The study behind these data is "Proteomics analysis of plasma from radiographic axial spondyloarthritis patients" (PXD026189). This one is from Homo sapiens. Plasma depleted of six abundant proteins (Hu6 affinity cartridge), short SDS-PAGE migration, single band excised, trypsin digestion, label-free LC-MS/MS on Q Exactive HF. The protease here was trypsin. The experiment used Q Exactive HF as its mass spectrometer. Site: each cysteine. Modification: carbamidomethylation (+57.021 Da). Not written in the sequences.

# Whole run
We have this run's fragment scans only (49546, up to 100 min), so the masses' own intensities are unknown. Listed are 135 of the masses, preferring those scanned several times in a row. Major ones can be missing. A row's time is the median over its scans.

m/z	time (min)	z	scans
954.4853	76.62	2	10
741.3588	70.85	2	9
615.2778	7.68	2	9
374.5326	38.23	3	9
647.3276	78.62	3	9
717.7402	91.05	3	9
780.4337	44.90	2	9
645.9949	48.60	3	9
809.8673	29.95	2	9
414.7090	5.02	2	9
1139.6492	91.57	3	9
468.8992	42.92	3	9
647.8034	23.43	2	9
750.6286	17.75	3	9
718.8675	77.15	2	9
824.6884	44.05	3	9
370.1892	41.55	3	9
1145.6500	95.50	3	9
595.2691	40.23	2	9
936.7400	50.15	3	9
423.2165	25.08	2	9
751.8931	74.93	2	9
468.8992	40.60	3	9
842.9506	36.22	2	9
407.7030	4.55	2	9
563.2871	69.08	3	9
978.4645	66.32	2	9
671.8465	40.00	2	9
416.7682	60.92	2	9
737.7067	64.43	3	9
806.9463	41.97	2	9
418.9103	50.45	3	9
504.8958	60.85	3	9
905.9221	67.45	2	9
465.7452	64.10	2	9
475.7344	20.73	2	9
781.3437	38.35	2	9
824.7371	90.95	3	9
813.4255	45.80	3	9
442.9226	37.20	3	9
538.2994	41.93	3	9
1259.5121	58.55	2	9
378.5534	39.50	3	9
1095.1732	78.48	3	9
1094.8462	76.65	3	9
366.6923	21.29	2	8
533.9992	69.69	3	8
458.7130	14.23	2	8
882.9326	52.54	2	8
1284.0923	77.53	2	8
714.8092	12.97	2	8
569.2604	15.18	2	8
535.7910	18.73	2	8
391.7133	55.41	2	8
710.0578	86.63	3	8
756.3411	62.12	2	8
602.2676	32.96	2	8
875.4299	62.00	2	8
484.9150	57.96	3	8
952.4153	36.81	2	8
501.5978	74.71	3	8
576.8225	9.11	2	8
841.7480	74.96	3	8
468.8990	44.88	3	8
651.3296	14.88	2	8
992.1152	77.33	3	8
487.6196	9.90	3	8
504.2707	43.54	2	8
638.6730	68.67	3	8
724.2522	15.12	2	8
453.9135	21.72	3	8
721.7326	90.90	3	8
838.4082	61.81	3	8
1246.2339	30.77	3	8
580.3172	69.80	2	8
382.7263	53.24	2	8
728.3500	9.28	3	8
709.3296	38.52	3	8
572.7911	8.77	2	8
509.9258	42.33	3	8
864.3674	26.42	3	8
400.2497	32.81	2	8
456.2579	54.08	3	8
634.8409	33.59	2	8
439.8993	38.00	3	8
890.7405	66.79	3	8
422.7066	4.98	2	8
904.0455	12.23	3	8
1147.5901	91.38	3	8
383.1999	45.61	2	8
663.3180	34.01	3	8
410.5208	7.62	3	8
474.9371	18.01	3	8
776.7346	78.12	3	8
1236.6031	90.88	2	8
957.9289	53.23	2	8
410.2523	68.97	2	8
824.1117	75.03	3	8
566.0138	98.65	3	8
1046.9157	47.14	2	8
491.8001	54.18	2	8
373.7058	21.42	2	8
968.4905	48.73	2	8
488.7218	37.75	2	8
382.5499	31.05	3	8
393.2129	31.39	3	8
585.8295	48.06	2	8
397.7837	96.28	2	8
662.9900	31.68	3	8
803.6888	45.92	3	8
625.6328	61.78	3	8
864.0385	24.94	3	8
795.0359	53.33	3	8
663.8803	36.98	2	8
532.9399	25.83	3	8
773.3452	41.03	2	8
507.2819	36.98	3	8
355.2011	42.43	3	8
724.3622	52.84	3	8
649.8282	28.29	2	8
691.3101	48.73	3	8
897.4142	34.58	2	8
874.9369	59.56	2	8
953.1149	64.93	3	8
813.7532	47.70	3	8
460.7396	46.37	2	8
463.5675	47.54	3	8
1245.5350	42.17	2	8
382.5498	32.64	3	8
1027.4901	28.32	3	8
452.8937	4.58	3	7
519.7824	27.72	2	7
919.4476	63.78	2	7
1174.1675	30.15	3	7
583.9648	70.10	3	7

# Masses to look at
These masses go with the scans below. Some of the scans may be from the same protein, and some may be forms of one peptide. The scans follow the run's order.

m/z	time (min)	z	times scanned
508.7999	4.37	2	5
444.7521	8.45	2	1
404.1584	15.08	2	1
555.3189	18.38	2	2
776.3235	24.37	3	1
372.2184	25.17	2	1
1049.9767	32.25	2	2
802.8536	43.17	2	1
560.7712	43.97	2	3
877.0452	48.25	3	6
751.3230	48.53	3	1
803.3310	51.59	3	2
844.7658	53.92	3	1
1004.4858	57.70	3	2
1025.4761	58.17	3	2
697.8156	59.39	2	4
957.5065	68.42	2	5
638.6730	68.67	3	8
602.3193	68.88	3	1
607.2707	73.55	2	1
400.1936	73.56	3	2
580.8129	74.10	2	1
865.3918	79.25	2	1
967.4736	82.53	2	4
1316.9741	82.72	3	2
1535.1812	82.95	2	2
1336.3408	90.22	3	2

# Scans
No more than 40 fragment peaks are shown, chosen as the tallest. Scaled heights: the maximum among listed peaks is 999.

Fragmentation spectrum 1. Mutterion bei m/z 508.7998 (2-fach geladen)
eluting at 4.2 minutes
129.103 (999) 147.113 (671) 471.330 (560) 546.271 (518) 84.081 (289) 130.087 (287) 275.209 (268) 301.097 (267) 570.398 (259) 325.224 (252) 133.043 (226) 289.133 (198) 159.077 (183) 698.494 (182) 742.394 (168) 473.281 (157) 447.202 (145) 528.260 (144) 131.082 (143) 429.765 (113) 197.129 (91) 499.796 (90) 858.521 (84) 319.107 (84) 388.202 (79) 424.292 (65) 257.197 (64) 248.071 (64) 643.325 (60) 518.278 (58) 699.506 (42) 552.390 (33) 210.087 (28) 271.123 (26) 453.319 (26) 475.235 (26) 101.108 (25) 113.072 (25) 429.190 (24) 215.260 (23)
Best match: ASCKVPVKK
Confidence: high, 99%
Fragment matches:
| m/z | ion |
|---|---|
| 84.081 | imm K-NH3 |
| 101.108 | imm K |
| 129.103 | y1-H2O |
| 130.087 | y1-NH3 |
| 131.082 | a2 |
| 133.043 | imm C(cam) |
| 147.113 | y1 |
| 159.077 | b2 |
| 197.129 | internal VP |
| 248.071 | internal SC |
| 257.197 | y2-H2O |
| 275.209 | y2 |
| 289.133 | internal CK |
| 301.097 | b3-H2O |
| 319.107 | b3 |
| 325.224 | internal KVP |
| 388.202 | internal CKV |
| 424.292 | internal KVPV |
| 429.190 | b4-H2O |
| 429.765 | y7++ |
| 447.202 | b4 |
| 453.319 | y4-H2O |
| 471.330 | y4 |
| 473.281 | y8++ |
| 475.235 | internal SCKV |
| 499.796 | precursor-H2O++ |
| 518.278 | a5 |
| 528.260 | b5-H2O |
| 546.271 | b5 |
| 570.398 | y5 |
| 643.325 | b6 |
| 698.494 | y6 |
| 742.394 | b7 |
| 858.521 | y7 |

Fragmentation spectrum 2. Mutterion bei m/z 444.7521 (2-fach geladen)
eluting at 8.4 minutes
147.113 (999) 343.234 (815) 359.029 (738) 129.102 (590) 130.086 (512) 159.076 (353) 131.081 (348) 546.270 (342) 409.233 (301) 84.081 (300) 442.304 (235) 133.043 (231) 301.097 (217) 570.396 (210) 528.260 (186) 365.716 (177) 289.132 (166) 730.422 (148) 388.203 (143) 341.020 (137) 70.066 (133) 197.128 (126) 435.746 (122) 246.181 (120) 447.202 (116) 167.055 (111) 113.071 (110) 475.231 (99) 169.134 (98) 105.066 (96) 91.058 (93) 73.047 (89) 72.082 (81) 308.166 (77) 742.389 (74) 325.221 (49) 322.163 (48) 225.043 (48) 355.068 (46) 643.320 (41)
Against scan 1, the neutral mass is about 128.10 Da lighter. The peaks in common include scan 1's b2, b4, b5, b6, b7 and y1. Moved by the same mass, divided by the ion's charge: scan 1's y4 to 343.234 (y3 here), y5 to 442.304 (y4 here), y6 to 570.396 (y5 here), y7 to 730.422 (y6 here), y7++ to 365.716 (y6++ here).
Best match: ASCKVPVK
Confidence: high, 99%
Fragment matches:
| m/z | ion |
|---|---|
| 70.066 | imm P |
| 72.082 | imm V |
| 84.081 | imm K-NH3 |
| 129.102 | y1-H2O |
| 130.086 | y1-NH3 |
| 131.081 | a2 |
| 133.043 | imm C(cam) |
| 147.113 | y1 |
| 159.076 | b2 |
| 169.134 | internal VP-CO |
| 197.128 | internal VP |
| 246.181 | y2 |
| 289.132 | internal CK |
| 301.097 | b3-H2O |
| 322.163 | b6++ |
| 325.221 | y3-H2O |
| 343.234 | y3 |
| 365.716 | y6++ |
| 388.203 | internal CKV |
| 409.233 | y7++ |
| 435.746 | precursor-H2O++ |
| 442.304 | y4 |
| 447.202 | b4 |
| 475.231 | internal SCKV |
| 528.260 | b5-H2O |
| 546.270 | b5 |
| 570.396 | y5 |
| 643.320 | b6 |
| 730.422 | y6 |
| 742.389 | b7 |

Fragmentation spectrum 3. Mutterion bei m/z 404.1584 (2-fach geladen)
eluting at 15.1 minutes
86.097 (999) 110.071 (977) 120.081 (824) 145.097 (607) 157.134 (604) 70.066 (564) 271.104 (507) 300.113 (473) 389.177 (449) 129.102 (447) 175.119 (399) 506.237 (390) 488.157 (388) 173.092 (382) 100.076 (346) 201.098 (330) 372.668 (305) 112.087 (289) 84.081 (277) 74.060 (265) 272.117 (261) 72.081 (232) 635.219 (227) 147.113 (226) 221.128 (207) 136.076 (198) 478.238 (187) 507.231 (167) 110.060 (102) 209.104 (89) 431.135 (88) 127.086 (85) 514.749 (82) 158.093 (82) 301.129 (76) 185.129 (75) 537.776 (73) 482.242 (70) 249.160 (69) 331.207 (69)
Best match: ATFGCHD
Confidence: fairly high, 95%
Fragment matches:
| m/z | ion |
|---|---|
| 74.060 | imm T |
| 110.071 | imm H |
| 120.081 | imm F |
| 145.097 | a2 |
| 173.092 | b2 |
| 271.104 | y2 |
| 431.135 | y3 |
| 488.157 | y4 |
| 635.219 | y5 |

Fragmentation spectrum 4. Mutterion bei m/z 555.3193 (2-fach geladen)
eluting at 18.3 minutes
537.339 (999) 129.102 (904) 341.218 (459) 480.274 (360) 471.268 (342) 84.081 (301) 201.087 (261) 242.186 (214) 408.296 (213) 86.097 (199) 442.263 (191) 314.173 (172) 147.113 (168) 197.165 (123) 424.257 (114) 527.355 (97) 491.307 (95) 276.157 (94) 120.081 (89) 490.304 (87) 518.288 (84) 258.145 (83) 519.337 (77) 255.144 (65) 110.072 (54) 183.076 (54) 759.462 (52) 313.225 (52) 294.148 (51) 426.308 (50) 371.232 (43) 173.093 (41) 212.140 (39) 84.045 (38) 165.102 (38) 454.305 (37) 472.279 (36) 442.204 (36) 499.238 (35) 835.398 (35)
Best match: KELIVNHEK
Confidence: very low, 30%
Competing matches: something else - medium, 70%
Fragment matches:
| m/z | ion |
|---|---|
| 84.045 | imm E-H2O |
| 84.081 | imm K-NH3 |
| 86.097 | imm L/I |
| 110.072 | imm H |
| 129.102 | y1-H2O |
| 147.113 | y1 |
| 258.145 | b2 |
| 276.157 | y2 |
| 371.232 | b3 |

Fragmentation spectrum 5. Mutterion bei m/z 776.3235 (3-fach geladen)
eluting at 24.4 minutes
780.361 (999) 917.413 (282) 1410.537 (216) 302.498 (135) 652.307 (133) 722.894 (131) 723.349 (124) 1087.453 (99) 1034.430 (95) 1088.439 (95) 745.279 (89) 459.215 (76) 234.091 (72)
Best match: CTDDVRPQDCYHGAGEQYR
Confidence: fairly high, 90%
Fragment matches:
| m/z | ion |
|---|---|
| 234.091 | a2 |
| 459.215 | y8++ |
| 652.307 | y5 |
| 723.349 | y6 |
| 780.361 | y7 |
| 917.413 | y8 |
| 1087.453 | b9 |
| 1410.537 | b11 |

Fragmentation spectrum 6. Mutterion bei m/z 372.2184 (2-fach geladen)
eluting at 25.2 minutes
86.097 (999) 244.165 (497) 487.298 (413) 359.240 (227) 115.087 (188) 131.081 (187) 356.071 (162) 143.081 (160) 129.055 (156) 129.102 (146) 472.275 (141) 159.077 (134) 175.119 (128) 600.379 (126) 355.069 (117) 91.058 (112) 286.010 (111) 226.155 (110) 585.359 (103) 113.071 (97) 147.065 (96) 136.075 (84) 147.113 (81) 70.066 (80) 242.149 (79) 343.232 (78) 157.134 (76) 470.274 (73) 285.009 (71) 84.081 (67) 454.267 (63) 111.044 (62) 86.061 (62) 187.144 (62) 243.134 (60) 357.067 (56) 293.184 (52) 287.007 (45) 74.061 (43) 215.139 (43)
Best match: GTIEVPK
Confidence: high, 99%
Fragment matches:
| m/z | ion |
|---|---|
| 70.066 | imm P |
| 74.061 | imm T |
| 84.081 | imm K-NH3 |
| 86.097 | imm L/I |
| 129.102 | y1-H2O |
| 131.081 | a2 |
| 147.113 | y1 |
| 159.077 | b2 |
| 187.144 | internal TI-CO |
| 215.139 | internal TI |
| 226.155 | y2-H2O |
| 243.134 | internal IE |
| 244.165 | y2 |
| 293.184 | y5++ |
| 343.232 | y3 |
| 454.267 | y4-H2O |
| 472.275 | y4 |
| 585.359 | y5 |

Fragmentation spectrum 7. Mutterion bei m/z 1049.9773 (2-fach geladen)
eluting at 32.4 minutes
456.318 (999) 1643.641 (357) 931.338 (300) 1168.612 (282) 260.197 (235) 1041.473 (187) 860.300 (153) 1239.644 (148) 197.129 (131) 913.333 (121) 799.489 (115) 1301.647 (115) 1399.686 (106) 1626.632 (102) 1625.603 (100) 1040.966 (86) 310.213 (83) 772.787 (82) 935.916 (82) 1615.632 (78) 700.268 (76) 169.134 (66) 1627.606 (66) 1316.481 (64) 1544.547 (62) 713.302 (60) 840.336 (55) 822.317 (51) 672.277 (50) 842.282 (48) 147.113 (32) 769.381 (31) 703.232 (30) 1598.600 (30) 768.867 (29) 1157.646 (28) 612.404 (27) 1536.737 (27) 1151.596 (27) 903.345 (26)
Best match: EVSSCHCAPCQGNGVPVLK
Confidence: high, 99%
Fragment matches:
| m/z | ion |
|---|---|
| 147.113 | y1 |
| 169.134 | internal VP-CO |
| 197.129 | internal VP |
| 260.197 | y2 |
| 310.213 | internal PVL |
| 456.318 | y4 |
| 612.404 | y6 |
| 672.277 | a6 |
| 700.268 | b6 |
| 768.867 | y14++ |
| 772.787 | b14++ |
| 822.317 | b15++ |
| 842.282 | b7-H2O |
| 860.300 | b7 |
| 903.345 | a8 |
| 913.333 | b8-H2O |
| 931.338 | b8 |
| 935.916 | y17++ |
| 1040.966 | precursor-H2O++ |
| 1041.473 | precursor-NH3++ |
| 1151.596 | y11-NH3 |
| 1168.612 | y11 |
| 1239.644 | y12 |
| 1316.481 | b11 |
| 1399.686 | y13 |
| 1536.737 | y14 |
| 1544.547 | b14 |
| 1615.632 | a15 |
| 1625.603 | b15-H2O |
| 1626.632 | b15-NH3 |
| 1643.641 | b15 |

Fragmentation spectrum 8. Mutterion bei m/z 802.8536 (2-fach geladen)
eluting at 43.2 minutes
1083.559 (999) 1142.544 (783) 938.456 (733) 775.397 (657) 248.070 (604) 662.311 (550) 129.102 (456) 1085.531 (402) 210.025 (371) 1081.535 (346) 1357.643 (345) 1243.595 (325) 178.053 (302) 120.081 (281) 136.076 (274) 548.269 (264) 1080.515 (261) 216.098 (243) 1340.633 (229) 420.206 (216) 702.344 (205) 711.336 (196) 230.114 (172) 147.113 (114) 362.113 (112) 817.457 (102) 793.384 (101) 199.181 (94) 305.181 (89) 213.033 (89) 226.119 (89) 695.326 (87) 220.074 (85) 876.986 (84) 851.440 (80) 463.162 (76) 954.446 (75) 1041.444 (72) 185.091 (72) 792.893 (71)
Best match: SCNTGFYLNGADSAK
Confidence: high, 99%
Fragment matches:
| m/z | ion |
|---|---|
| 120.081 | imm F |
| 129.102 | y1-H2O |
| 136.076 | imm Y |
| 147.113 | y1 |
| 216.098 | internal NT |
| 220.074 | a2 |
| 248.070 | b2 |
| 305.181 | y3 |
| 362.113 | b3 |
| 420.206 | y4 |
| 463.162 | b4 |
| 548.269 | y6 |
| 662.311 | y7 |
| 775.397 | y8 |
| 938.456 | y9 |
| 1085.531 | y10 |
| 1142.544 | y11 |
| 1243.595 | y12 |
| 1357.643 | y13 |

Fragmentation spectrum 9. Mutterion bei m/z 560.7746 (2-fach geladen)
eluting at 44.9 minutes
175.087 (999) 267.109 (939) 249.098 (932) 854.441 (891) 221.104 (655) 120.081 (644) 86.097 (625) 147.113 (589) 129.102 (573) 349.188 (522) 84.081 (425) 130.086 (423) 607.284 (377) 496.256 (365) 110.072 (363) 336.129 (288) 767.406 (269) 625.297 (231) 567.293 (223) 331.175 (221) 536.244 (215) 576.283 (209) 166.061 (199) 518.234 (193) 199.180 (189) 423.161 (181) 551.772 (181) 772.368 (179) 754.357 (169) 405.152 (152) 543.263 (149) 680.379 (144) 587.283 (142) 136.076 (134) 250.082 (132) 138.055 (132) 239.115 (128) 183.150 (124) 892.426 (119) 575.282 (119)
Best match: EHSSLAFW[+15.9949]K
Confidence: fairly high, 90%
Fragment matches:
| m/z | ion |
|---|---|
| 84.081 | imm K-NH3 |
| 86.097 | imm L/I |
| 110.072 | imm H |
| 120.081 | imm F |
| 129.102 | y1-H2O |
| 130.086 | y1-NH3 |
| 147.113 | y1 |
| 239.115 | a2 |
| 249.098 | b2-H2O |
| 267.109 | b2 |
| 331.175 | y2-H2O |
| 336.129 | b3-H2O |
| 349.188 | y2 |
| 423.161 | b4-H2O |
| 496.256 | y3 |
| 536.244 | b5-H2O |
| 551.772 | precursor-H2O++ |
| 567.293 | y4 |
| 607.284 | b6-H2O |
| 625.297 | b6 |
| 680.379 | y5 |
| 754.357 | b7-H2O |
| 767.406 | y6 |
| 772.368 | b7 |
| 854.441 | y7 |

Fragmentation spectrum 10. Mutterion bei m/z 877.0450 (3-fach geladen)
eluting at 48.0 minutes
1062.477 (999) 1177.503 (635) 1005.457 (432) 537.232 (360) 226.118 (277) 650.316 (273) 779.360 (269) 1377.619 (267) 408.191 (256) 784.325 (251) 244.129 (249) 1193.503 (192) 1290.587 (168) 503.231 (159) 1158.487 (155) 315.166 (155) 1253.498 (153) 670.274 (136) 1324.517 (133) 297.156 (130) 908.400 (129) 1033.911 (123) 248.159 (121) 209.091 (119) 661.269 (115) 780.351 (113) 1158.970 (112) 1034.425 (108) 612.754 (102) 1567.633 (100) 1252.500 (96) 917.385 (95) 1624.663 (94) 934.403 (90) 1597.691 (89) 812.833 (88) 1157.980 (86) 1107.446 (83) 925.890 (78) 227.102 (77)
Best match: DKATFGCHDGYSLDGPEEIECTK
Confidence: high, 99%
Fragment matches:
| m/z | ion |
|---|---|
| 226.118 | b2-H2O |
| 227.102 | b2-NH3 |
| 244.129 | b2 |
| 248.159 | y2 |
| 297.156 | b3-H2O |
| 315.166 | b3 |
| 408.191 | y3 |
| 503.231 | y8++ |
| 537.232 | y4 |
| 650.316 | y5 |
| 661.269 | b12-H2O++ |
| 670.274 | b12++ |
| 779.360 | y6 |
| 784.325 | b14++ |
| 812.833 | b15++ |
| 908.400 | y7 |
| 917.385 | b8 |
| 925.890 | b17++ |
| 1005.457 | y8 |
| 1033.911 | y18++ |
| 1062.477 | y9 |
| 1107.446 | y19++ |
| 1157.980 | y20++ |
| 1158.487 | y20++ isotope |
| 1177.503 | y10 |
| 1193.503 | y21++ |
| 1252.500 | b11 |
| 1290.587 | y11 |
| 1377.619 | y12 |
| 1567.633 | b14 |
| 1597.691 | y14 |
| 1624.663 | b15 |

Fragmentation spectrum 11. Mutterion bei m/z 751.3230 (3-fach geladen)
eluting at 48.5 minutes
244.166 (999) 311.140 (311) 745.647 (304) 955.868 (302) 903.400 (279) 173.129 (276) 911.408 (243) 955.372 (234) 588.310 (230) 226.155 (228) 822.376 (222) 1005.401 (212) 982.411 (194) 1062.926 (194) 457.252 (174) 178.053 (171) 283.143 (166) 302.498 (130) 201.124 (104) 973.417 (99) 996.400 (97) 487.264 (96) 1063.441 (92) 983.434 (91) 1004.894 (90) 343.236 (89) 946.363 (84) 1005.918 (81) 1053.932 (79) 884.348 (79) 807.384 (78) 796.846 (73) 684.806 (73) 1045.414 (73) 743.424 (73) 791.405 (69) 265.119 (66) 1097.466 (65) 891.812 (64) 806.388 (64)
Best match: KCSYTEDAQCIDGTIEVPK with a calcium ion in place of two protons (+37.947 Da); the site is not settled
Confidence: low, 40%
Competing matches: something else - low, 60%
Fragment matches:
| m/z | ion |
|---|---|
| 226.155 | y2-H2O |
| 244.166 | y2 |
| 343.236 | y3 |
| 684.806 | y12++ |
| 743.424 | y7 |
| 745.647 | precursor-NH3+++ |
| 884.348 | b7 |
| 946.363 | b16-H2O++ |
| 955.372 | b8 |
| 973.417 | y17-H2O++ |
| 982.411 | y17++ |
| 996.400 | b17-NH3++ |
| 1004.894 | b17++ |
| 1005.401 | b17++ isotope |
| 1053.932 | y18-NH3++ |

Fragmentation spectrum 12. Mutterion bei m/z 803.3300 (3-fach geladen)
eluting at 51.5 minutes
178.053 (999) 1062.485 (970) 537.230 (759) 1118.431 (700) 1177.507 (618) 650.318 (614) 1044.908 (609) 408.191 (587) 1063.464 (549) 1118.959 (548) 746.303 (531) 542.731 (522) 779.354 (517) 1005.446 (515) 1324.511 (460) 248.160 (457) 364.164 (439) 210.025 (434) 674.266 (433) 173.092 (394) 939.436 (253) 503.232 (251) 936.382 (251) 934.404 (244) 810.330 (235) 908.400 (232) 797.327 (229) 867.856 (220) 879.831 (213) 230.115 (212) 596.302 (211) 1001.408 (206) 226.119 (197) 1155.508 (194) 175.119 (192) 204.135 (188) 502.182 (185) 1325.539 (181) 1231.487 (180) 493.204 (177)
Relative to scan 10, the neutral mass is about 221.14 Da lighter. Shared peaks include scan 10's y4, y5, y6, y7, y8, y8++, y9 and y10.
Best match: ATFGCHDGYSLDGPEEIECTK with a sodium ion in place of a proton (+21.982 Da) (unlocalised)
Confidence: fairly high, 90%
Fragment matches:
| m/z | ion |
|---|---|
| 173.092 | b2 |
| 248.160 | y2 |
| 408.191 | y3 |
| 502.182 | internal FGCH |
| 503.232 | y8++ |
| 537.230 | y4 |
| 650.318 | y5 |
| 674.266 | b6 |
| 779.354 | y6 |
| 797.327 | precursor-H2O+++ |
| 867.856 | y15++ |
| 879.831 | b16++ |
| 908.400 | y7 |
| 936.382 | b17++ |
| 1005.446 | y8 |
| 1044.908 | y18++ |
| 1062.485 | y9 |
| 1118.431 | y19++ |
| 1177.507 | y10 |
| 1231.487 | b11 |

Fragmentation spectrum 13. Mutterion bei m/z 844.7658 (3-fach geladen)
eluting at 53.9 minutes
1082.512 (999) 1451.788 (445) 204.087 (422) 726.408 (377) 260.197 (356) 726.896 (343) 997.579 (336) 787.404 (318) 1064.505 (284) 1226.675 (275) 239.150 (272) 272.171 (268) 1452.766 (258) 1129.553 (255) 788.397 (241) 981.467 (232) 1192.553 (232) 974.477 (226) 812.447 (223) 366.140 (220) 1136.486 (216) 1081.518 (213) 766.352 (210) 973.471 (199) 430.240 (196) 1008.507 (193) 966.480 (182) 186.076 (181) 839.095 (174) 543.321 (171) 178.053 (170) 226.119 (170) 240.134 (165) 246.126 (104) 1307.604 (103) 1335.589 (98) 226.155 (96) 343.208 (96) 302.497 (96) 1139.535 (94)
Best match: none found

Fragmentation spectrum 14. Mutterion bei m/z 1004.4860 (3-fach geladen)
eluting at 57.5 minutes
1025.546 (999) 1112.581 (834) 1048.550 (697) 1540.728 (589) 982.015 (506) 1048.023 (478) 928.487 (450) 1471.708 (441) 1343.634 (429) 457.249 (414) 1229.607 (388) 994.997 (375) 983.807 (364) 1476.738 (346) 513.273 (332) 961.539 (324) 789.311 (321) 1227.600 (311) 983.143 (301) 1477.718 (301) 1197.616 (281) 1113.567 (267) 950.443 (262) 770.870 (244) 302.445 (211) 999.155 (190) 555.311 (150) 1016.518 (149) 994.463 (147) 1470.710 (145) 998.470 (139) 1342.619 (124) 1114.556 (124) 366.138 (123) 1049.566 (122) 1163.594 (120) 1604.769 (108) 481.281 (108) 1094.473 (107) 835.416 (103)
Best match: GMADQ[+0.9840]DGLKPTIDKPSEDSPPLEM[+15.9949]LGPR
Confidence: low, 50%
Competing matches: something else - low, 50%
Fragment matches:
| m/z | ion |
|---|---|
| 481.281 | y9-CH4SO++ |
| 513.273 | y9++ |
| 555.311 | internal PTIDK |
| 770.870 | y14++ |
| 789.311 | b8 |
| 928.487 | y8 |
| 950.443 | b18++ |
| 998.470 | precursor-H2O+++ |
| 1025.546 | y9 |
| 1048.023 | y19++ |
| 1112.581 | y10 |
| 1227.600 | y11 |
| 1343.634 | b13 |
| 1471.708 | b14 |
| 1476.738 | y14-CH4SO |
| 1477.718 | y27++ |
| 1540.728 | y14 |

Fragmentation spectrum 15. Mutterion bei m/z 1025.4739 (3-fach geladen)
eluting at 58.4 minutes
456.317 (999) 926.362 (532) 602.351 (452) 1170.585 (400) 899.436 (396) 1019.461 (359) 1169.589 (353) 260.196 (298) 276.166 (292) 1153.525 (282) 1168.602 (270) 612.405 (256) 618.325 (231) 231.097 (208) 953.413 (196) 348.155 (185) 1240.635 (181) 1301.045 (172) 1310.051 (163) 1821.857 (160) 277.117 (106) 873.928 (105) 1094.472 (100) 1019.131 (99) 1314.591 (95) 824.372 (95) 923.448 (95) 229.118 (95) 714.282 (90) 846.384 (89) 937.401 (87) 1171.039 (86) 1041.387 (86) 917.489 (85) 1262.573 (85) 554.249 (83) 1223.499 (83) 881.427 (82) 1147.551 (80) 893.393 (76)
Best match: QALEEFQ[+0.9840]KEVSSCHCAPCQGN[+0.9840]GVPVLK
Confidence: low, 40%
Competing matches: Q[+0.9840]ALEEFQKEVSSCHCAPCQGN[+0.9840]GVPVLK - very low, 10%; something else - low, 50%
The doubt is over which residue is modified.
Fragment matches, taking the likeliest candidate:
| m/z | ion |
|---|---|
| 260.196 | y2 |
| 456.317 | y4 |
| 554.249 | b5-NH3 |
| 612.405 | y6 |
| 953.413 | b16++ |
| 1019.461 | precursor-H2O+++ |
| 1169.589 | y11 |
| 1170.585 | y11 isotope |
| 1223.499 | b21-NH3++ |
| 1240.635 | y12 |
| 1301.045 | b23-H2O++ |
| 1310.051 | b23++ |

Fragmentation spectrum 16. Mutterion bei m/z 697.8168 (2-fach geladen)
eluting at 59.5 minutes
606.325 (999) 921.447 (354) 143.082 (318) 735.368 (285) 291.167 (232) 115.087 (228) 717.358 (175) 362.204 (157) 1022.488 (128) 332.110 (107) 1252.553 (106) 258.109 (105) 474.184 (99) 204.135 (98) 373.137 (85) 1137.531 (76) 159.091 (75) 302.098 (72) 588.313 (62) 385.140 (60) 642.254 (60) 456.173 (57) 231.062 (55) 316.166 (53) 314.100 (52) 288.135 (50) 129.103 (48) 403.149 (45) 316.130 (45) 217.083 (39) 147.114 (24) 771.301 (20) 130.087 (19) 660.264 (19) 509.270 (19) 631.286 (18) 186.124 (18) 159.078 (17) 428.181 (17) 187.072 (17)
Best match: AADDTWEPFASGK
Confidence: high, 99%
Fragment matches:
| m/z | ion |
|---|---|
| 115.087 | a2 |
| 129.103 | y1-H2O |
| 130.087 | y1-NH3 |
| 143.082 | b2 |
| 147.114 | y1 |
| 159.078 | internal AS |
| 159.091 | imm W |
| 186.124 | y2-H2O |
| 187.072 | internal AD |
| 204.135 | y2 |
| 217.083 | internal DT |
| 231.062 | internal DD |
| 258.109 | b3 |
| 288.135 | internal TW |
| 291.167 | y3 |
| 302.098 | internal ADD |
| 314.100 | internal DDT-H2O |
| 316.130 | internal WE |
| 316.166 | internal PFA |
| 332.110 | internal DDT |
| 362.204 | y4 |
| 373.137 | b4 |
| 403.149 | internal ADDT |
| 456.173 | b5-H2O |
| 474.184 | b5 |
| 509.270 | y5 |
| 588.313 | y6-H2O |
| 606.325 | y6 |
| 642.254 | b6-H2O |
| 660.264 | b6 |
| 717.358 | y7-H2O |
| 735.368 | y7 |
| 771.301 | b7-H2O |
| 921.447 | y8 |
| 1022.488 | y9 |
| 1137.531 | y10 |
| 1252.553 | y11 |

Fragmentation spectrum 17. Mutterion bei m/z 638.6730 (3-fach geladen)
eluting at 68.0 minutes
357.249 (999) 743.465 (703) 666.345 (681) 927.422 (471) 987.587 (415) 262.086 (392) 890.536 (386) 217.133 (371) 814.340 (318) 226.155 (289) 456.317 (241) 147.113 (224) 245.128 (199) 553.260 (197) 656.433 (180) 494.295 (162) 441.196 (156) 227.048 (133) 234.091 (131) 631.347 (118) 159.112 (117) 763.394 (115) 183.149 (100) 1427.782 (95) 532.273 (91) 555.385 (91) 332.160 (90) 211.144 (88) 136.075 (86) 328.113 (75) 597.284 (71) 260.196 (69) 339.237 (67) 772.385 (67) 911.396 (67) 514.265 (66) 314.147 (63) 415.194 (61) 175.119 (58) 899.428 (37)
Best match: TCPKPDDLPFSTVVPLK
Confidence: high, 99%
Fragment matches:
| m/z | ion |
|---|---|
| 147.113 | y1 |
| 183.149 | internal LP-CO |
| 211.144 | internal LP |
| 217.133 | internal PF-CO |
| 226.155 | internal PK |
| 234.091 | a2 |
| 245.128 | internal PF |
| 260.196 | y2 |
| 262.086 | b2 |
| 314.147 | internal PFS-H2O |
| 328.113 | internal PDD |
| 332.160 | internal PFS |
| 339.237 | y3-H2O |
| 357.249 | y3 |
| 441.196 | internal PDDL |
| 456.317 | y4 |
| 494.295 | y9++ |
| 532.273 | internal PFSTV |
| 553.260 | internal PKPDD |
| 555.385 | y5 |
| 631.347 | internal PFSTVV |
| 656.433 | y6 |
| 666.345 | internal PKPDDL |
| 743.465 | y7 |
| 814.340 | b7 |
| 890.536 | y8 |
| 899.428 | a8 |
| 927.422 | b8 |
| 987.587 | y9 |
| 1427.782 | y13 |

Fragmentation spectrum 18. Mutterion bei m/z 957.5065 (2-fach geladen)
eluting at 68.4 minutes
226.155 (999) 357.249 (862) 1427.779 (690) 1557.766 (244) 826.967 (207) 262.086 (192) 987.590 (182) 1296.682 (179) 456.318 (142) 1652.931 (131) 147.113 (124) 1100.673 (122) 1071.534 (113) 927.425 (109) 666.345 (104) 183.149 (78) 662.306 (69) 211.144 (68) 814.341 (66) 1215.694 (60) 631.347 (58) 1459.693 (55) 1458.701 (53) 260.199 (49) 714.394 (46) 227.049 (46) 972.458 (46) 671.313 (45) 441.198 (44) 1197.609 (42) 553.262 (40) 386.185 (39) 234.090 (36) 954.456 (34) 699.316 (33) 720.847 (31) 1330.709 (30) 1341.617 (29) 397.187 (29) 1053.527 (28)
Same neutral mass as scan 17, in a different charge state and at about the same time. The peaks in common include scan 17's b7, b8, y1, y2, y3, y4, y9 and y13.
Best match: TCPKPDDLPFSTVVPLK
Confidence: high, 99%
Fragment matches:
| m/z | ion |
|---|---|
| 147.113 | y1 |
| 183.149 | internal LP-CO |
| 211.144 | internal LP |
| 226.155 | internal PK |
| 234.090 | a2 |
| 260.199 | y2 |
| 262.086 | b2 |
| 357.249 | y3 |
| 386.185 | internal CPK |
| 441.198 | internal PDDL |
| 456.318 | y4 |
| 553.262 | internal PKPDD |
| 631.347 | internal PFSTVV |
| 666.345 | internal PKPDDL |
| 671.313 | b12-H2O++ |
| 699.316 | b6 |
| 714.394 | y13++ |
| 720.847 | b13-H2O++ |
| 814.341 | b7 |
| 826.967 | y15++ |
| 927.425 | b8 |
| 987.590 | y9 |
| 1100.673 | y10 |
| 1215.694 | y11 |
| 1341.617 | b12-H2O |
| 1427.779 | y13 |
| 1458.701 | b13 |
| 1459.693 | b13 isotope |
| 1557.766 | b14 |
| 1652.931 | y15 |

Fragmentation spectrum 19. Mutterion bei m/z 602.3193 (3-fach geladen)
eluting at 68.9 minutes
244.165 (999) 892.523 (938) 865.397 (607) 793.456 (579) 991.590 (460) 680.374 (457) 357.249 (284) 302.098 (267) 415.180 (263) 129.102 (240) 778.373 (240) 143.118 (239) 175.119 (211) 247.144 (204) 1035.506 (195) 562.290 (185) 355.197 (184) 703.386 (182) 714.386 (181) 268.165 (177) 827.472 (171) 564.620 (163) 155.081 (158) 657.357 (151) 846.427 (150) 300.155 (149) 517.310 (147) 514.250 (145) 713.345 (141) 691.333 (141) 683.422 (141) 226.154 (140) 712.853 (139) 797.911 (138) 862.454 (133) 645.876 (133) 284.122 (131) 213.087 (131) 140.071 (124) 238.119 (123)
Best match: IPGIFELGISSQ[+0.9840]SDRGK
Confidence: high, 98%
Fragment matches:
| m/z | ion |
|---|---|
| 129.102 | y1-H2O |
| 268.165 | b3 |
| 300.155 | internal ELG |
| 562.290 | y5 |
| 564.620 | y16+++ |
| 657.357 | b6 |
| 691.333 | y6 |
| 712.853 | y13++ |
| 778.373 | y7 |
| 797.911 | y15++ |
| 827.472 | b8 |
| 846.427 | y16++ |
| 865.397 | y8 |
| 1035.506 | y10 |

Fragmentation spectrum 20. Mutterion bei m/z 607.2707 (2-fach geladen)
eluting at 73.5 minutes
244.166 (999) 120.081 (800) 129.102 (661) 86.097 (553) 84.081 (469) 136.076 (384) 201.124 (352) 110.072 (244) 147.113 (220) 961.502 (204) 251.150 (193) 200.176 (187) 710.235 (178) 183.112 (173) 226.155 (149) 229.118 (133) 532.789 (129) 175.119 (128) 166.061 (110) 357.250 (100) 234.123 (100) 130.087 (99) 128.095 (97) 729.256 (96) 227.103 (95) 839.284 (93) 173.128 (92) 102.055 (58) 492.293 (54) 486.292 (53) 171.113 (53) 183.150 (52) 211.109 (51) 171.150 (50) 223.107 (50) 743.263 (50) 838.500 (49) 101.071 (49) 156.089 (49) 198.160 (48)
Best match: EVAFDLEIPK plus an iron(III) ion in place of three protons (+52.911 Da), site not determined
Confidence: fairly high, 90%
Fragment matches:
| m/z | ion |
|---|---|
| 84.081 | imm K-NH3 |
| 86.097 | imm L/I |
| 102.055 | a1 |
| 120.081 | imm F |
| 129.102 | y1-H2O |
| 130.087 | y1-NH3 |
| 147.113 | y1 |
| 171.113 | internal VA |
| 201.124 | a2 |
| 211.109 | b2-H2O |
| 226.155 | y2-H2O |
| 229.118 | b2 |
| 244.166 | y2 |
| 357.250 | y3 |
| 486.292 | y4 |
| 710.235 | b6-H2O |
| 839.284 | b7-H2O |

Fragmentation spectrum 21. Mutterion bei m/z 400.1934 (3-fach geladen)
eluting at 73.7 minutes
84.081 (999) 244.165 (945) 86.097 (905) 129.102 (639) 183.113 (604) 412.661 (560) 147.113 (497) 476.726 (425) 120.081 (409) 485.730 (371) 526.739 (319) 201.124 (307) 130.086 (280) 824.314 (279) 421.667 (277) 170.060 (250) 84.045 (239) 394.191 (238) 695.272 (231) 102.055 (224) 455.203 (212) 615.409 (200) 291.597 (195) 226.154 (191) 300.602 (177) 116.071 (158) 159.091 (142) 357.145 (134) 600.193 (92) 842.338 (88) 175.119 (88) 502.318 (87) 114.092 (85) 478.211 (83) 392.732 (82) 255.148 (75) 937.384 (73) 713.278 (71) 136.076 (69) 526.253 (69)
Best match: EVAFDLEIPK with a calcium ion in place of two protons (+37.947 Da); the site is not settled
Confidence: fairly high, 90%
Fragment matches:
| m/z | ion |
|---|---|
| 84.045 | imm E-H2O |
| 84.081 | imm K-NH3 |
| 86.097 | imm L/I |
| 102.055 | a1 |
| 120.081 | imm F |
| 129.102 | y1-H2O |
| 130.086 | y1-NH3 |
| 147.113 | y1 |
| 201.124 | a2 |
| 226.154 | y2-H2O |
| 244.165 | y2 |
| 394.191 | precursor-H2O+++ |
| 476.726 | y8-H2O++ |
| 485.730 | y8++ |
| 526.253 | y9-H2O++ |
| 600.193 | b5 |
| 695.272 | b6-H2O |
| 713.278 | b6 |
| 824.314 | b7-H2O |
| 937.384 | b8-H2O |

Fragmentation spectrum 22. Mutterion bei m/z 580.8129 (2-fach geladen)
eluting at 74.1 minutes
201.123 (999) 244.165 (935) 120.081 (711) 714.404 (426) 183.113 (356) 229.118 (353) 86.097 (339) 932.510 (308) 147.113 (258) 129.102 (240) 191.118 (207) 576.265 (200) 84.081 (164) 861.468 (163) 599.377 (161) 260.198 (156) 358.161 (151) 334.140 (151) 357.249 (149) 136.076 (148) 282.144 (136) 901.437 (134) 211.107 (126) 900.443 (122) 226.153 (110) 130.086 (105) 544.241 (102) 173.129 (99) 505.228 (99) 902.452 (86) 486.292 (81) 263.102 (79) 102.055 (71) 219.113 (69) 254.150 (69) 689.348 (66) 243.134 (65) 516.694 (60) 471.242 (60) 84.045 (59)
Relative to scan 20, this peptide measures about 52.92 Da lighter. Shared peaks include scan 20's b2, y1, y2, y3 and y4.
Best match: EVAFDLEIPK
Confidence: high, 99%
Fragment matches:
| m/z | ion |
|---|---|
| 84.045 | imm E-H2O |
| 84.081 | imm K-NH3 |
| 86.097 | imm L/I |
| 102.055 | a1 |
| 120.081 | imm F |
| 129.102 | y1-H2O |
| 130.086 | y1-NH3 |
| 147.113 | y1 |
| 191.118 | internal AF-CO |
| 201.123 | a2 |
| 211.107 | b2-H2O |
| 219.113 | internal AF |
| 226.153 | y2-H2O |
| 229.118 | b2 |
| 243.134 | internal LE |
| 244.165 | y2 |
| 263.102 | internal FD |
| 282.144 | b3-H2O |
| 334.140 | internal AFD |
| 357.249 | y3 |
| 358.161 | internal DLE |
| 471.242 | internal DLEI |
| 486.292 | y4 |
| 505.228 | internal FDLE |
| 544.241 | b5-H2O |
| 599.377 | y5 |
| 714.404 | y6 |
| 861.468 | y7 |
| 932.510 | y8 |

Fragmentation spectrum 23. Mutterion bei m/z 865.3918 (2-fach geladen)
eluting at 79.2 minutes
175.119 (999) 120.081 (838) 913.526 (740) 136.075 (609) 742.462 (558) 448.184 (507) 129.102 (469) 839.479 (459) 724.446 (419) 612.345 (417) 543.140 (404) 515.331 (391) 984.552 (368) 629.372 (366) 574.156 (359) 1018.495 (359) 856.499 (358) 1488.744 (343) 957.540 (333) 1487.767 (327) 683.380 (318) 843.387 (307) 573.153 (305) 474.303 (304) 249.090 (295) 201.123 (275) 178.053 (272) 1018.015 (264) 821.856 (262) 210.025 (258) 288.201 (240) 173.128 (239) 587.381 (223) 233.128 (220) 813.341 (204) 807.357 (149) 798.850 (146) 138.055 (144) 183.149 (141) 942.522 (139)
Best match: GFSLDEATNLNGGLLR and an iron(III) ion in place of three protons (+52.911 Da), position not fixed by the fragments
Confidence: fairly high, 90%
Fragment matches:
| m/z | ion |
|---|---|
| 120.081 | imm F |
| 175.119 | y1 |
| 288.201 | y2 |
| 515.331 | y5 |
| 573.153 | b5 |
| 612.345 | y6-NH3 |
| 629.372 | y6 |
| 742.462 | y7 |
| 839.479 | y8-NH3 |
| 856.499 | y8 |
| 957.540 | y9 |

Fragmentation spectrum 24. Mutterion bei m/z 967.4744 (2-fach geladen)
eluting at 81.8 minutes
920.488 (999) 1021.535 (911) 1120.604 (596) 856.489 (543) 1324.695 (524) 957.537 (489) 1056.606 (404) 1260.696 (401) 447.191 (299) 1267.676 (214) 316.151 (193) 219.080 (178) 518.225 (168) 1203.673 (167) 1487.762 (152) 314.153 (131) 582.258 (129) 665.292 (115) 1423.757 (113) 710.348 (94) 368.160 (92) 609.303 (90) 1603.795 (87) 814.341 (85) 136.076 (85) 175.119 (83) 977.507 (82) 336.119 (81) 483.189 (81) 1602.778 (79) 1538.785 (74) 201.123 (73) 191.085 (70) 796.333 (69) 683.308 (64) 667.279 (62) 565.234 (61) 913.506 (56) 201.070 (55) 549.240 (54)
Best match: MSLDYGFVTPLTSM[+15.9949]SIR
Confidence: high, 99%
Fragment matches:
| m/z | ion |
|---|---|
| 136.076 | imm Y |
| 175.119 | y1 |
| 191.085 | a2 |
| 201.070 | b2-H2O |
| 201.123 | internal SL |
| 219.080 | b2 |
| 314.153 | b3-H2O |
| 316.151 | internal SLD |
| 336.119 | internal DYG |
| 368.160 | internal YGF |
| 447.191 | b4 |
| 483.189 | internal DYGF |
| 609.303 | y5 |
| 667.279 | b6 |
| 710.348 | y6 |
| 796.333 | b7-H2O |
| 814.341 | b7 |
| 856.489 | y8-CH4SO |
| 920.488 | y8 |
| 957.537 | y9-CH4SO |
| 1021.535 | y9 |
| 1056.606 | y10-CH4SO |
| 1120.604 | y10 |
| 1203.673 | y11-CH4SO |
| 1260.696 | y12-CH4SO |
| 1267.676 | y11 |
| 1324.695 | y12 |
| 1423.757 | y13-CH4SO |
| 1487.762 | y13 |
| 1538.785 | y14-CH4SO |
| 1602.778 | y14 |

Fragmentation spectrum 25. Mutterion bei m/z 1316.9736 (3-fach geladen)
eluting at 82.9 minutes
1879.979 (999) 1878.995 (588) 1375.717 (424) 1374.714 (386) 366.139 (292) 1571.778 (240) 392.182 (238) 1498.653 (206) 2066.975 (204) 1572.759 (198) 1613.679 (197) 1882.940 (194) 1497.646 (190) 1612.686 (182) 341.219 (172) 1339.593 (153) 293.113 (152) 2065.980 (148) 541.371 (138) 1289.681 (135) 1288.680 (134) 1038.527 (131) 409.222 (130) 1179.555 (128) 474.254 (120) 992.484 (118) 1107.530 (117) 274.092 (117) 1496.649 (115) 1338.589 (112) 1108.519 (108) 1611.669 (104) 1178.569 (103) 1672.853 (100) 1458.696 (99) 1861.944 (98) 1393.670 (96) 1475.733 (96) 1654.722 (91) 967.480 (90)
Best match: GGASEHITTLAYQELPTADLM[+15.9949]QEWGDAVQ[+0.9840]YNPAIIK with an M+1 precursor
Confidence: fairly high, 85%
Competing matches: something else - very low, 15%
Fragment matches:
| m/z | ion |
|---|---|
| 474.254 | y8++ |
| 541.371 | y5 |
| 967.480 | b10 |
| 1038.527 | b11 |
| 1108.519 | b21++ |
| 1289.681 | y12 |
| 1458.696 | b14 |
| 1475.733 | y13 |
| 1571.778 | b15 |

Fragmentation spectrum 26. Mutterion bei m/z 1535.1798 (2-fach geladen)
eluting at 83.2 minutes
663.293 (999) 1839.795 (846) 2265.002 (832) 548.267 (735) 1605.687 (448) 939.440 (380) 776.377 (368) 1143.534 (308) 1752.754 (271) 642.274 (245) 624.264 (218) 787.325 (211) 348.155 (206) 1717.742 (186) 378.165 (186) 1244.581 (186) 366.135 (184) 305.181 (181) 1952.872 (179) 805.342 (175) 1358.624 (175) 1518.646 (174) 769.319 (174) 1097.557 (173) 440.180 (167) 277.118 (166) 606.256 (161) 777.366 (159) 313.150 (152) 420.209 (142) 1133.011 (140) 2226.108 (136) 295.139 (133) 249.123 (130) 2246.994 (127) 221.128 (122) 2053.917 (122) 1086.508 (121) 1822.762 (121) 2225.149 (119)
Against scan 8, the neutral mass is about 1464.65 Da heavier. The peaks in common include scan 8's y3, y4 and y6.
Best match: YTTFEYPNTISFSCNTGFYLN[+0.9840]GADSAK
Confidence: high, 99%
Fragment matches:
| m/z | ion |
|---|---|
| 221.128 | internal TF-CO |
| 249.123 | internal TF |
| 277.118 | internal FE |
| 295.139 | internal PNT-H2O |
| 305.181 | y3 |
| 313.150 | internal PNT |
| 348.155 | b3-H2O |
| 378.165 | internal TFE |
| 420.209 | y4 |
| 440.180 | internal FEY |
| 548.267 | y6 |
| 624.264 | b5-H2O |
| 642.274 | b5 |
| 663.293 | y7 |
| 776.377 | y8 |
| 787.325 | b6-H2O |
| 805.342 | b6 |
| 939.440 | y9 |
| 1086.508 | y10 |
| 1133.011 | y21++ |
| 1143.534 | y11 |
| 1244.581 | y12 |
| 1358.624 | y13 |
| 1518.646 | y14 |
| 1605.687 | y15 |
| 1752.754 | y16 |
| 1822.762 | y17-NH3 |
| 1839.795 | y17 |
| 1952.872 | y18 |
| 2053.917 | y19 |
| 2246.994 | y21-H2O |
| 2265.002 | y21 |

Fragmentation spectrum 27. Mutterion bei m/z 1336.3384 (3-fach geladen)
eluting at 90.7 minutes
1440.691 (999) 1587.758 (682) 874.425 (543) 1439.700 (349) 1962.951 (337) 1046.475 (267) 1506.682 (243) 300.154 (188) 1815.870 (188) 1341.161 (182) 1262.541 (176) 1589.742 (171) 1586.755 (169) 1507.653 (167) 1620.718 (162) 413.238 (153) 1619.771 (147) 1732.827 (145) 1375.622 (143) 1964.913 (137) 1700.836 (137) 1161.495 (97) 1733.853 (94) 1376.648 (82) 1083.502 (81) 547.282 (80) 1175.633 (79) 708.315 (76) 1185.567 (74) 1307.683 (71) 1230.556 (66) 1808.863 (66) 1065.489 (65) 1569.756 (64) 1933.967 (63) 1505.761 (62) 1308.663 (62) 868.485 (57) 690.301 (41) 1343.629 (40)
Best match: GIEILN[+0.9840]QVQESLPELSNHASILIMLTDGDPTEGVTDR with an M+1 precursor
Confidence: fairly high, 90%
Fragment matches:
| m/z | ion |
|---|---|
| 300.154 | b3 |
| 413.238 | b4 |
| 547.282 | y5 |
| 868.485 | b8 |
| 874.425 | y8 |
| 1046.475 | y10 |
| 1161.495 | y11 |
| 1262.541 | y12 |
| 1307.683 | b12-H2O |
| 1308.663 | b12-NH3 |
| 1341.161 | y25++ |
| 1375.622 | y13 |
| 1505.761 | y28++ |
| 1506.682 | y14 |
| 1569.756 | y29++ |
| 1619.771 | y15 |
| 1732.827 | y16 |

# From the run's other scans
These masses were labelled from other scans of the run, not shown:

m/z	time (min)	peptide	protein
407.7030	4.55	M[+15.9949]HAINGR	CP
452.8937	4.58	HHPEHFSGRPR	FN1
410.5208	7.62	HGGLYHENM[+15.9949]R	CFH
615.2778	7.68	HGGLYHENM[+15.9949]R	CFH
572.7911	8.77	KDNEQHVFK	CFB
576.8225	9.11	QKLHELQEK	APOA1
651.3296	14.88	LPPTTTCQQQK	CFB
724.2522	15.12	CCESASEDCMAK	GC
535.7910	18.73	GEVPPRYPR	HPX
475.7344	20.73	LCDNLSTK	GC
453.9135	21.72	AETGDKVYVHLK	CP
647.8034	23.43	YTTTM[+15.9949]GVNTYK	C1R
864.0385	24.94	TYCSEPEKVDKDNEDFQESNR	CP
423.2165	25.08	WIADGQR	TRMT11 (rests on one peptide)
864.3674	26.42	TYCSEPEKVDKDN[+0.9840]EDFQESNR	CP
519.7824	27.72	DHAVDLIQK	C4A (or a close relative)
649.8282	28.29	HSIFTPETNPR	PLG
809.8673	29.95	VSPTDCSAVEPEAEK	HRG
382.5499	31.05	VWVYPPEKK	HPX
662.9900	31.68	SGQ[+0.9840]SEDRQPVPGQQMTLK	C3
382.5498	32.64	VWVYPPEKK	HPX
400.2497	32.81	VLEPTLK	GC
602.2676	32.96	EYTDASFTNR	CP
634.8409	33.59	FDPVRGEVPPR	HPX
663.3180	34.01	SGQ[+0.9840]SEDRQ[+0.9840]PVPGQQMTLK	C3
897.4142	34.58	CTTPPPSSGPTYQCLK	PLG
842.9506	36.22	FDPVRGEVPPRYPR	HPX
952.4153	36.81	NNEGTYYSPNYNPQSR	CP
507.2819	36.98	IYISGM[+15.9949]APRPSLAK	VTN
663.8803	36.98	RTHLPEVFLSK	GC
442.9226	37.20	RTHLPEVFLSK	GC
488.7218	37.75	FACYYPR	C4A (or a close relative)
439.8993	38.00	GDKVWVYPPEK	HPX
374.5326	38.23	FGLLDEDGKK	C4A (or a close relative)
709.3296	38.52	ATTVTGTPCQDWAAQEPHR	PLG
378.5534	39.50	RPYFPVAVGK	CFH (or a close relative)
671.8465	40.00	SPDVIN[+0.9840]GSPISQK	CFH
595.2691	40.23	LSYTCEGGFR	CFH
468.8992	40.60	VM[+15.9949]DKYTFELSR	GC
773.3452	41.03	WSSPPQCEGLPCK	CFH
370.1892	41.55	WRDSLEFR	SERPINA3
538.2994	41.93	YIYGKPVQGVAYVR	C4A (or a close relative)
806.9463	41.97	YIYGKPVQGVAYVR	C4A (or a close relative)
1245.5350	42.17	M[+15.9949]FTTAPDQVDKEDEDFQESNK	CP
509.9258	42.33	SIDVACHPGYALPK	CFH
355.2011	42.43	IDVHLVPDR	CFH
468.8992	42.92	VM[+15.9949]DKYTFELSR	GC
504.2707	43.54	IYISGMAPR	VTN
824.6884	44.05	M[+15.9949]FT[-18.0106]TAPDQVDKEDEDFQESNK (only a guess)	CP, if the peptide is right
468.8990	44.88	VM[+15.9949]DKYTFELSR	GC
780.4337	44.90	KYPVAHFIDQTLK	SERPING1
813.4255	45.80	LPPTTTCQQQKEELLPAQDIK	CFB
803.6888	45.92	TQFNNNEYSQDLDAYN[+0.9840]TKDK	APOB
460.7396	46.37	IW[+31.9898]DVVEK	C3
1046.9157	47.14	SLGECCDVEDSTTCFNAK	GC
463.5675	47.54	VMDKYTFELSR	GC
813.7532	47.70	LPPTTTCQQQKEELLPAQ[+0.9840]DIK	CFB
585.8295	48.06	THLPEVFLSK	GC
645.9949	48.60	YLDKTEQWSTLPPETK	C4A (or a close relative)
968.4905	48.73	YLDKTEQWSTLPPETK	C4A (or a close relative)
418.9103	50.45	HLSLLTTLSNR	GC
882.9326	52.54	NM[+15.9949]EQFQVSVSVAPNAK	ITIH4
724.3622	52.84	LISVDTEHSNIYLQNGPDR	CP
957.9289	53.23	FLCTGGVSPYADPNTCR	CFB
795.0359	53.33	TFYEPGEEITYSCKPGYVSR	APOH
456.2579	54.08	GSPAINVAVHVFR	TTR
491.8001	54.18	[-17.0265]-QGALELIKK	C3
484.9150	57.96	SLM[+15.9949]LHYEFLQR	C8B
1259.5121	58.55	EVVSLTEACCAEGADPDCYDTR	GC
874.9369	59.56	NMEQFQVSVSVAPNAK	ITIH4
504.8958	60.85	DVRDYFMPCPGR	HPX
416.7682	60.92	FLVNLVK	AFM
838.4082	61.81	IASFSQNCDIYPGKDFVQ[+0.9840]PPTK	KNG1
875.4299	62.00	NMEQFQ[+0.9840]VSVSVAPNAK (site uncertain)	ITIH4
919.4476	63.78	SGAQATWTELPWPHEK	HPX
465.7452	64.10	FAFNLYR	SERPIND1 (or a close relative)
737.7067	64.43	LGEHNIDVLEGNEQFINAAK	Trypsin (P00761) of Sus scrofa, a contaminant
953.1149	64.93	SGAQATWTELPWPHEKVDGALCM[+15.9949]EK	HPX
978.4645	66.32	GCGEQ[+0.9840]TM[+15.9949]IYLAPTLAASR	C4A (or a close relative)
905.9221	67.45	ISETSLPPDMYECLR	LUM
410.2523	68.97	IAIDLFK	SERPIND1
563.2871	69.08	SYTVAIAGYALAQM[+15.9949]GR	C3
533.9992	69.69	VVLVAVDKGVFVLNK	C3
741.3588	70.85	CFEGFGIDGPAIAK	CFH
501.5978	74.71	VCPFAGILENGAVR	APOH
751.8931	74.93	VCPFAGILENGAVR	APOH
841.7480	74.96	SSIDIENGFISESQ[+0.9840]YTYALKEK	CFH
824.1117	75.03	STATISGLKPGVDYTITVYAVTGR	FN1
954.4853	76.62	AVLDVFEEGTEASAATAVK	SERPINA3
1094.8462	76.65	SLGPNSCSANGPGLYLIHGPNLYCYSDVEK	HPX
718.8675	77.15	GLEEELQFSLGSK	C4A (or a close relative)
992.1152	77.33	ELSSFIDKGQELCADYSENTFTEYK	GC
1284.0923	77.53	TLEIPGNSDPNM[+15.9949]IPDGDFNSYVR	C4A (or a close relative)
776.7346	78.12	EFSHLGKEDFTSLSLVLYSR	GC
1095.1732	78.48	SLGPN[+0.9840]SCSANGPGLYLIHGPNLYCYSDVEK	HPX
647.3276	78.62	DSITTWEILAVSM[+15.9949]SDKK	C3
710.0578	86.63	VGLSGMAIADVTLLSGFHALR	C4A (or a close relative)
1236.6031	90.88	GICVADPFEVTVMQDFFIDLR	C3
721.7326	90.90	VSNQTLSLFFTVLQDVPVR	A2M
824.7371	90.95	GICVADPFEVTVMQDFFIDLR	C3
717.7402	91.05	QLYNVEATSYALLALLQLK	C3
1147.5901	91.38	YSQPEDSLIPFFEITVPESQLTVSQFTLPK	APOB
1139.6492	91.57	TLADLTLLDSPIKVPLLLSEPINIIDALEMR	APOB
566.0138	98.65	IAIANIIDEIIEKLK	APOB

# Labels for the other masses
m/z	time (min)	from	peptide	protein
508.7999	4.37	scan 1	ASCKVPVKK	APOH
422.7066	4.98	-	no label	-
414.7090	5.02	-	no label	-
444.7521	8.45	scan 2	ASCKVPVK	APOH
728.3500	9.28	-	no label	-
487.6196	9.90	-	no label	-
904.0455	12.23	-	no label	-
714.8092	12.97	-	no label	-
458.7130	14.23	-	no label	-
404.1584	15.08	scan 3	ATFGCHD	APOH
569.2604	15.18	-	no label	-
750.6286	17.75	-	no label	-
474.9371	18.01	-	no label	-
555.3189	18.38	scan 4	KELIVNHEK (only a guess)	CFAP43, if the peptide is right
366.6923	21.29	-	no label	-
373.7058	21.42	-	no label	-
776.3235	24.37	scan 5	CTDDVRPQDCYHGAGEQYR	MST1 (or a close relative)
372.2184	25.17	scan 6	GTIEVPK	APOH
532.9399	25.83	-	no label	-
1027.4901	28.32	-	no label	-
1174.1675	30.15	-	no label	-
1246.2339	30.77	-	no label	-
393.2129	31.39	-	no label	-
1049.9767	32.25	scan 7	EVSSCHCAPCQGNGVPVLK	C8B
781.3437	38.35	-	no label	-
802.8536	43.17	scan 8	SCNTGFYLNGADSAK	APOH
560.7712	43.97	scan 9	EHSSLAFW[+15.9949]K	APOH
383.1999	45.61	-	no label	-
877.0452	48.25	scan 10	DKATFGCHDGYSLDGPEEIECTK	APOH
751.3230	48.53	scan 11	KCSYTEDAQCIDGTIEVPK with a calcium ion in place of two protons (+37.947 Da) (unlocalised) (only a guess)	APOH, if the peptide is right
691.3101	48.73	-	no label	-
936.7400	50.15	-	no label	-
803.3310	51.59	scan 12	ATFGCHDGYSLDGPEEIECTK plus a sodium ion in place of a proton (+21.982 Da), site not determined	APOH
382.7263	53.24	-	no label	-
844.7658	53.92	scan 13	no label	-
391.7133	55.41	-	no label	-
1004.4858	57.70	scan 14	GMADQ[+0.9840]DGLKPTIDKPSEDSPPLEM[+15.9949]LGPR (only a guess)	ITIH1, if the peptide is right
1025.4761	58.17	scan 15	QALEEFQ[+0.9840]KEVSSCHCAPCQGN[+0.9840]GVPVLK (only a guess)	C8B, if the peptide is right
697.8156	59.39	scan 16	AADDTWEPFASGK	TTR
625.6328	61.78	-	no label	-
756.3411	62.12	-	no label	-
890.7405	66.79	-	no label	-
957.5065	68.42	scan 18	TCPKPDDLPFSTVVPLK	APOH
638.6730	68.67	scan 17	TCPKPDDLPFSTVVPLK	APOH
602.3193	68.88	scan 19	IPGIFELGISSQ[+0.9840]SDRGK	C8B
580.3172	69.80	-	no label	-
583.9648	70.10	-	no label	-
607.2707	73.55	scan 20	EVAFDLEIPK with an iron(III) ion in place of three protons (+52.911 Da); the site is not settled	ITIH1
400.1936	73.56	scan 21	EVAFDLEIPK, carrying a calcium ion in place of two protons (+37.947 Da) at an undetermined site	ITIH1
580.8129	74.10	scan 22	EVAFDLEIPK	ITIH1
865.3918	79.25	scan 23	GFSLDEATNLNGGLLR and an iron(III) ion in place of three protons (+52.911 Da), position not fixed by the fragments	ITIH1
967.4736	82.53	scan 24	MSLDYGFVTPLTSM[+15.9949]SIR	ITIH1
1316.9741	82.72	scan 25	GGASEHITTLAYQELPTADLM[+15.9949]QEWGDAVQ[+0.9840]YNPAIIK with an M+1 precursor	C8B
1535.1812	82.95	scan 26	YTTFEYPNTISFSCNTGFYLN[+0.9840]GADSAK	APOH
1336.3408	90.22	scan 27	GIEILN[+0.9840]QVQESLPELSNHASILIMLTDGDPTEGVTDR with an M+1 precursor	ITIH1
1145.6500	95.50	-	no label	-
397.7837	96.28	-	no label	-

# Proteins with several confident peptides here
- Scans 1, 2, 3, 6, 8, 9, 10, 12, 17, 18 and 26: 10 peptides of Beta-2-glycoprotein 1 (APOH, P02749). These scans cover residues 22-38, 97-123, 228-250, 262-270, 318-324 and 328-336 of its 345 residues. Scan 11 may belong here too.
- Scans 7, 19 and 25: 3 peptides of Complement component C8 beta chain (C8B, P07358). These scans cover residues 260-276, 429-464 and 499-517 of its 591 residues. Scan 15 may belong here too.
- Scans 20, 21, 22, 23, 24 and 27: 4 peptides of Inter-alpha-trypsin inhibitor heavy chain H1 (ITIH1, P19827). These scans cover residues 84-93, 361-413 and 596-612 of its 911 residues. Scan 14 may belong here too.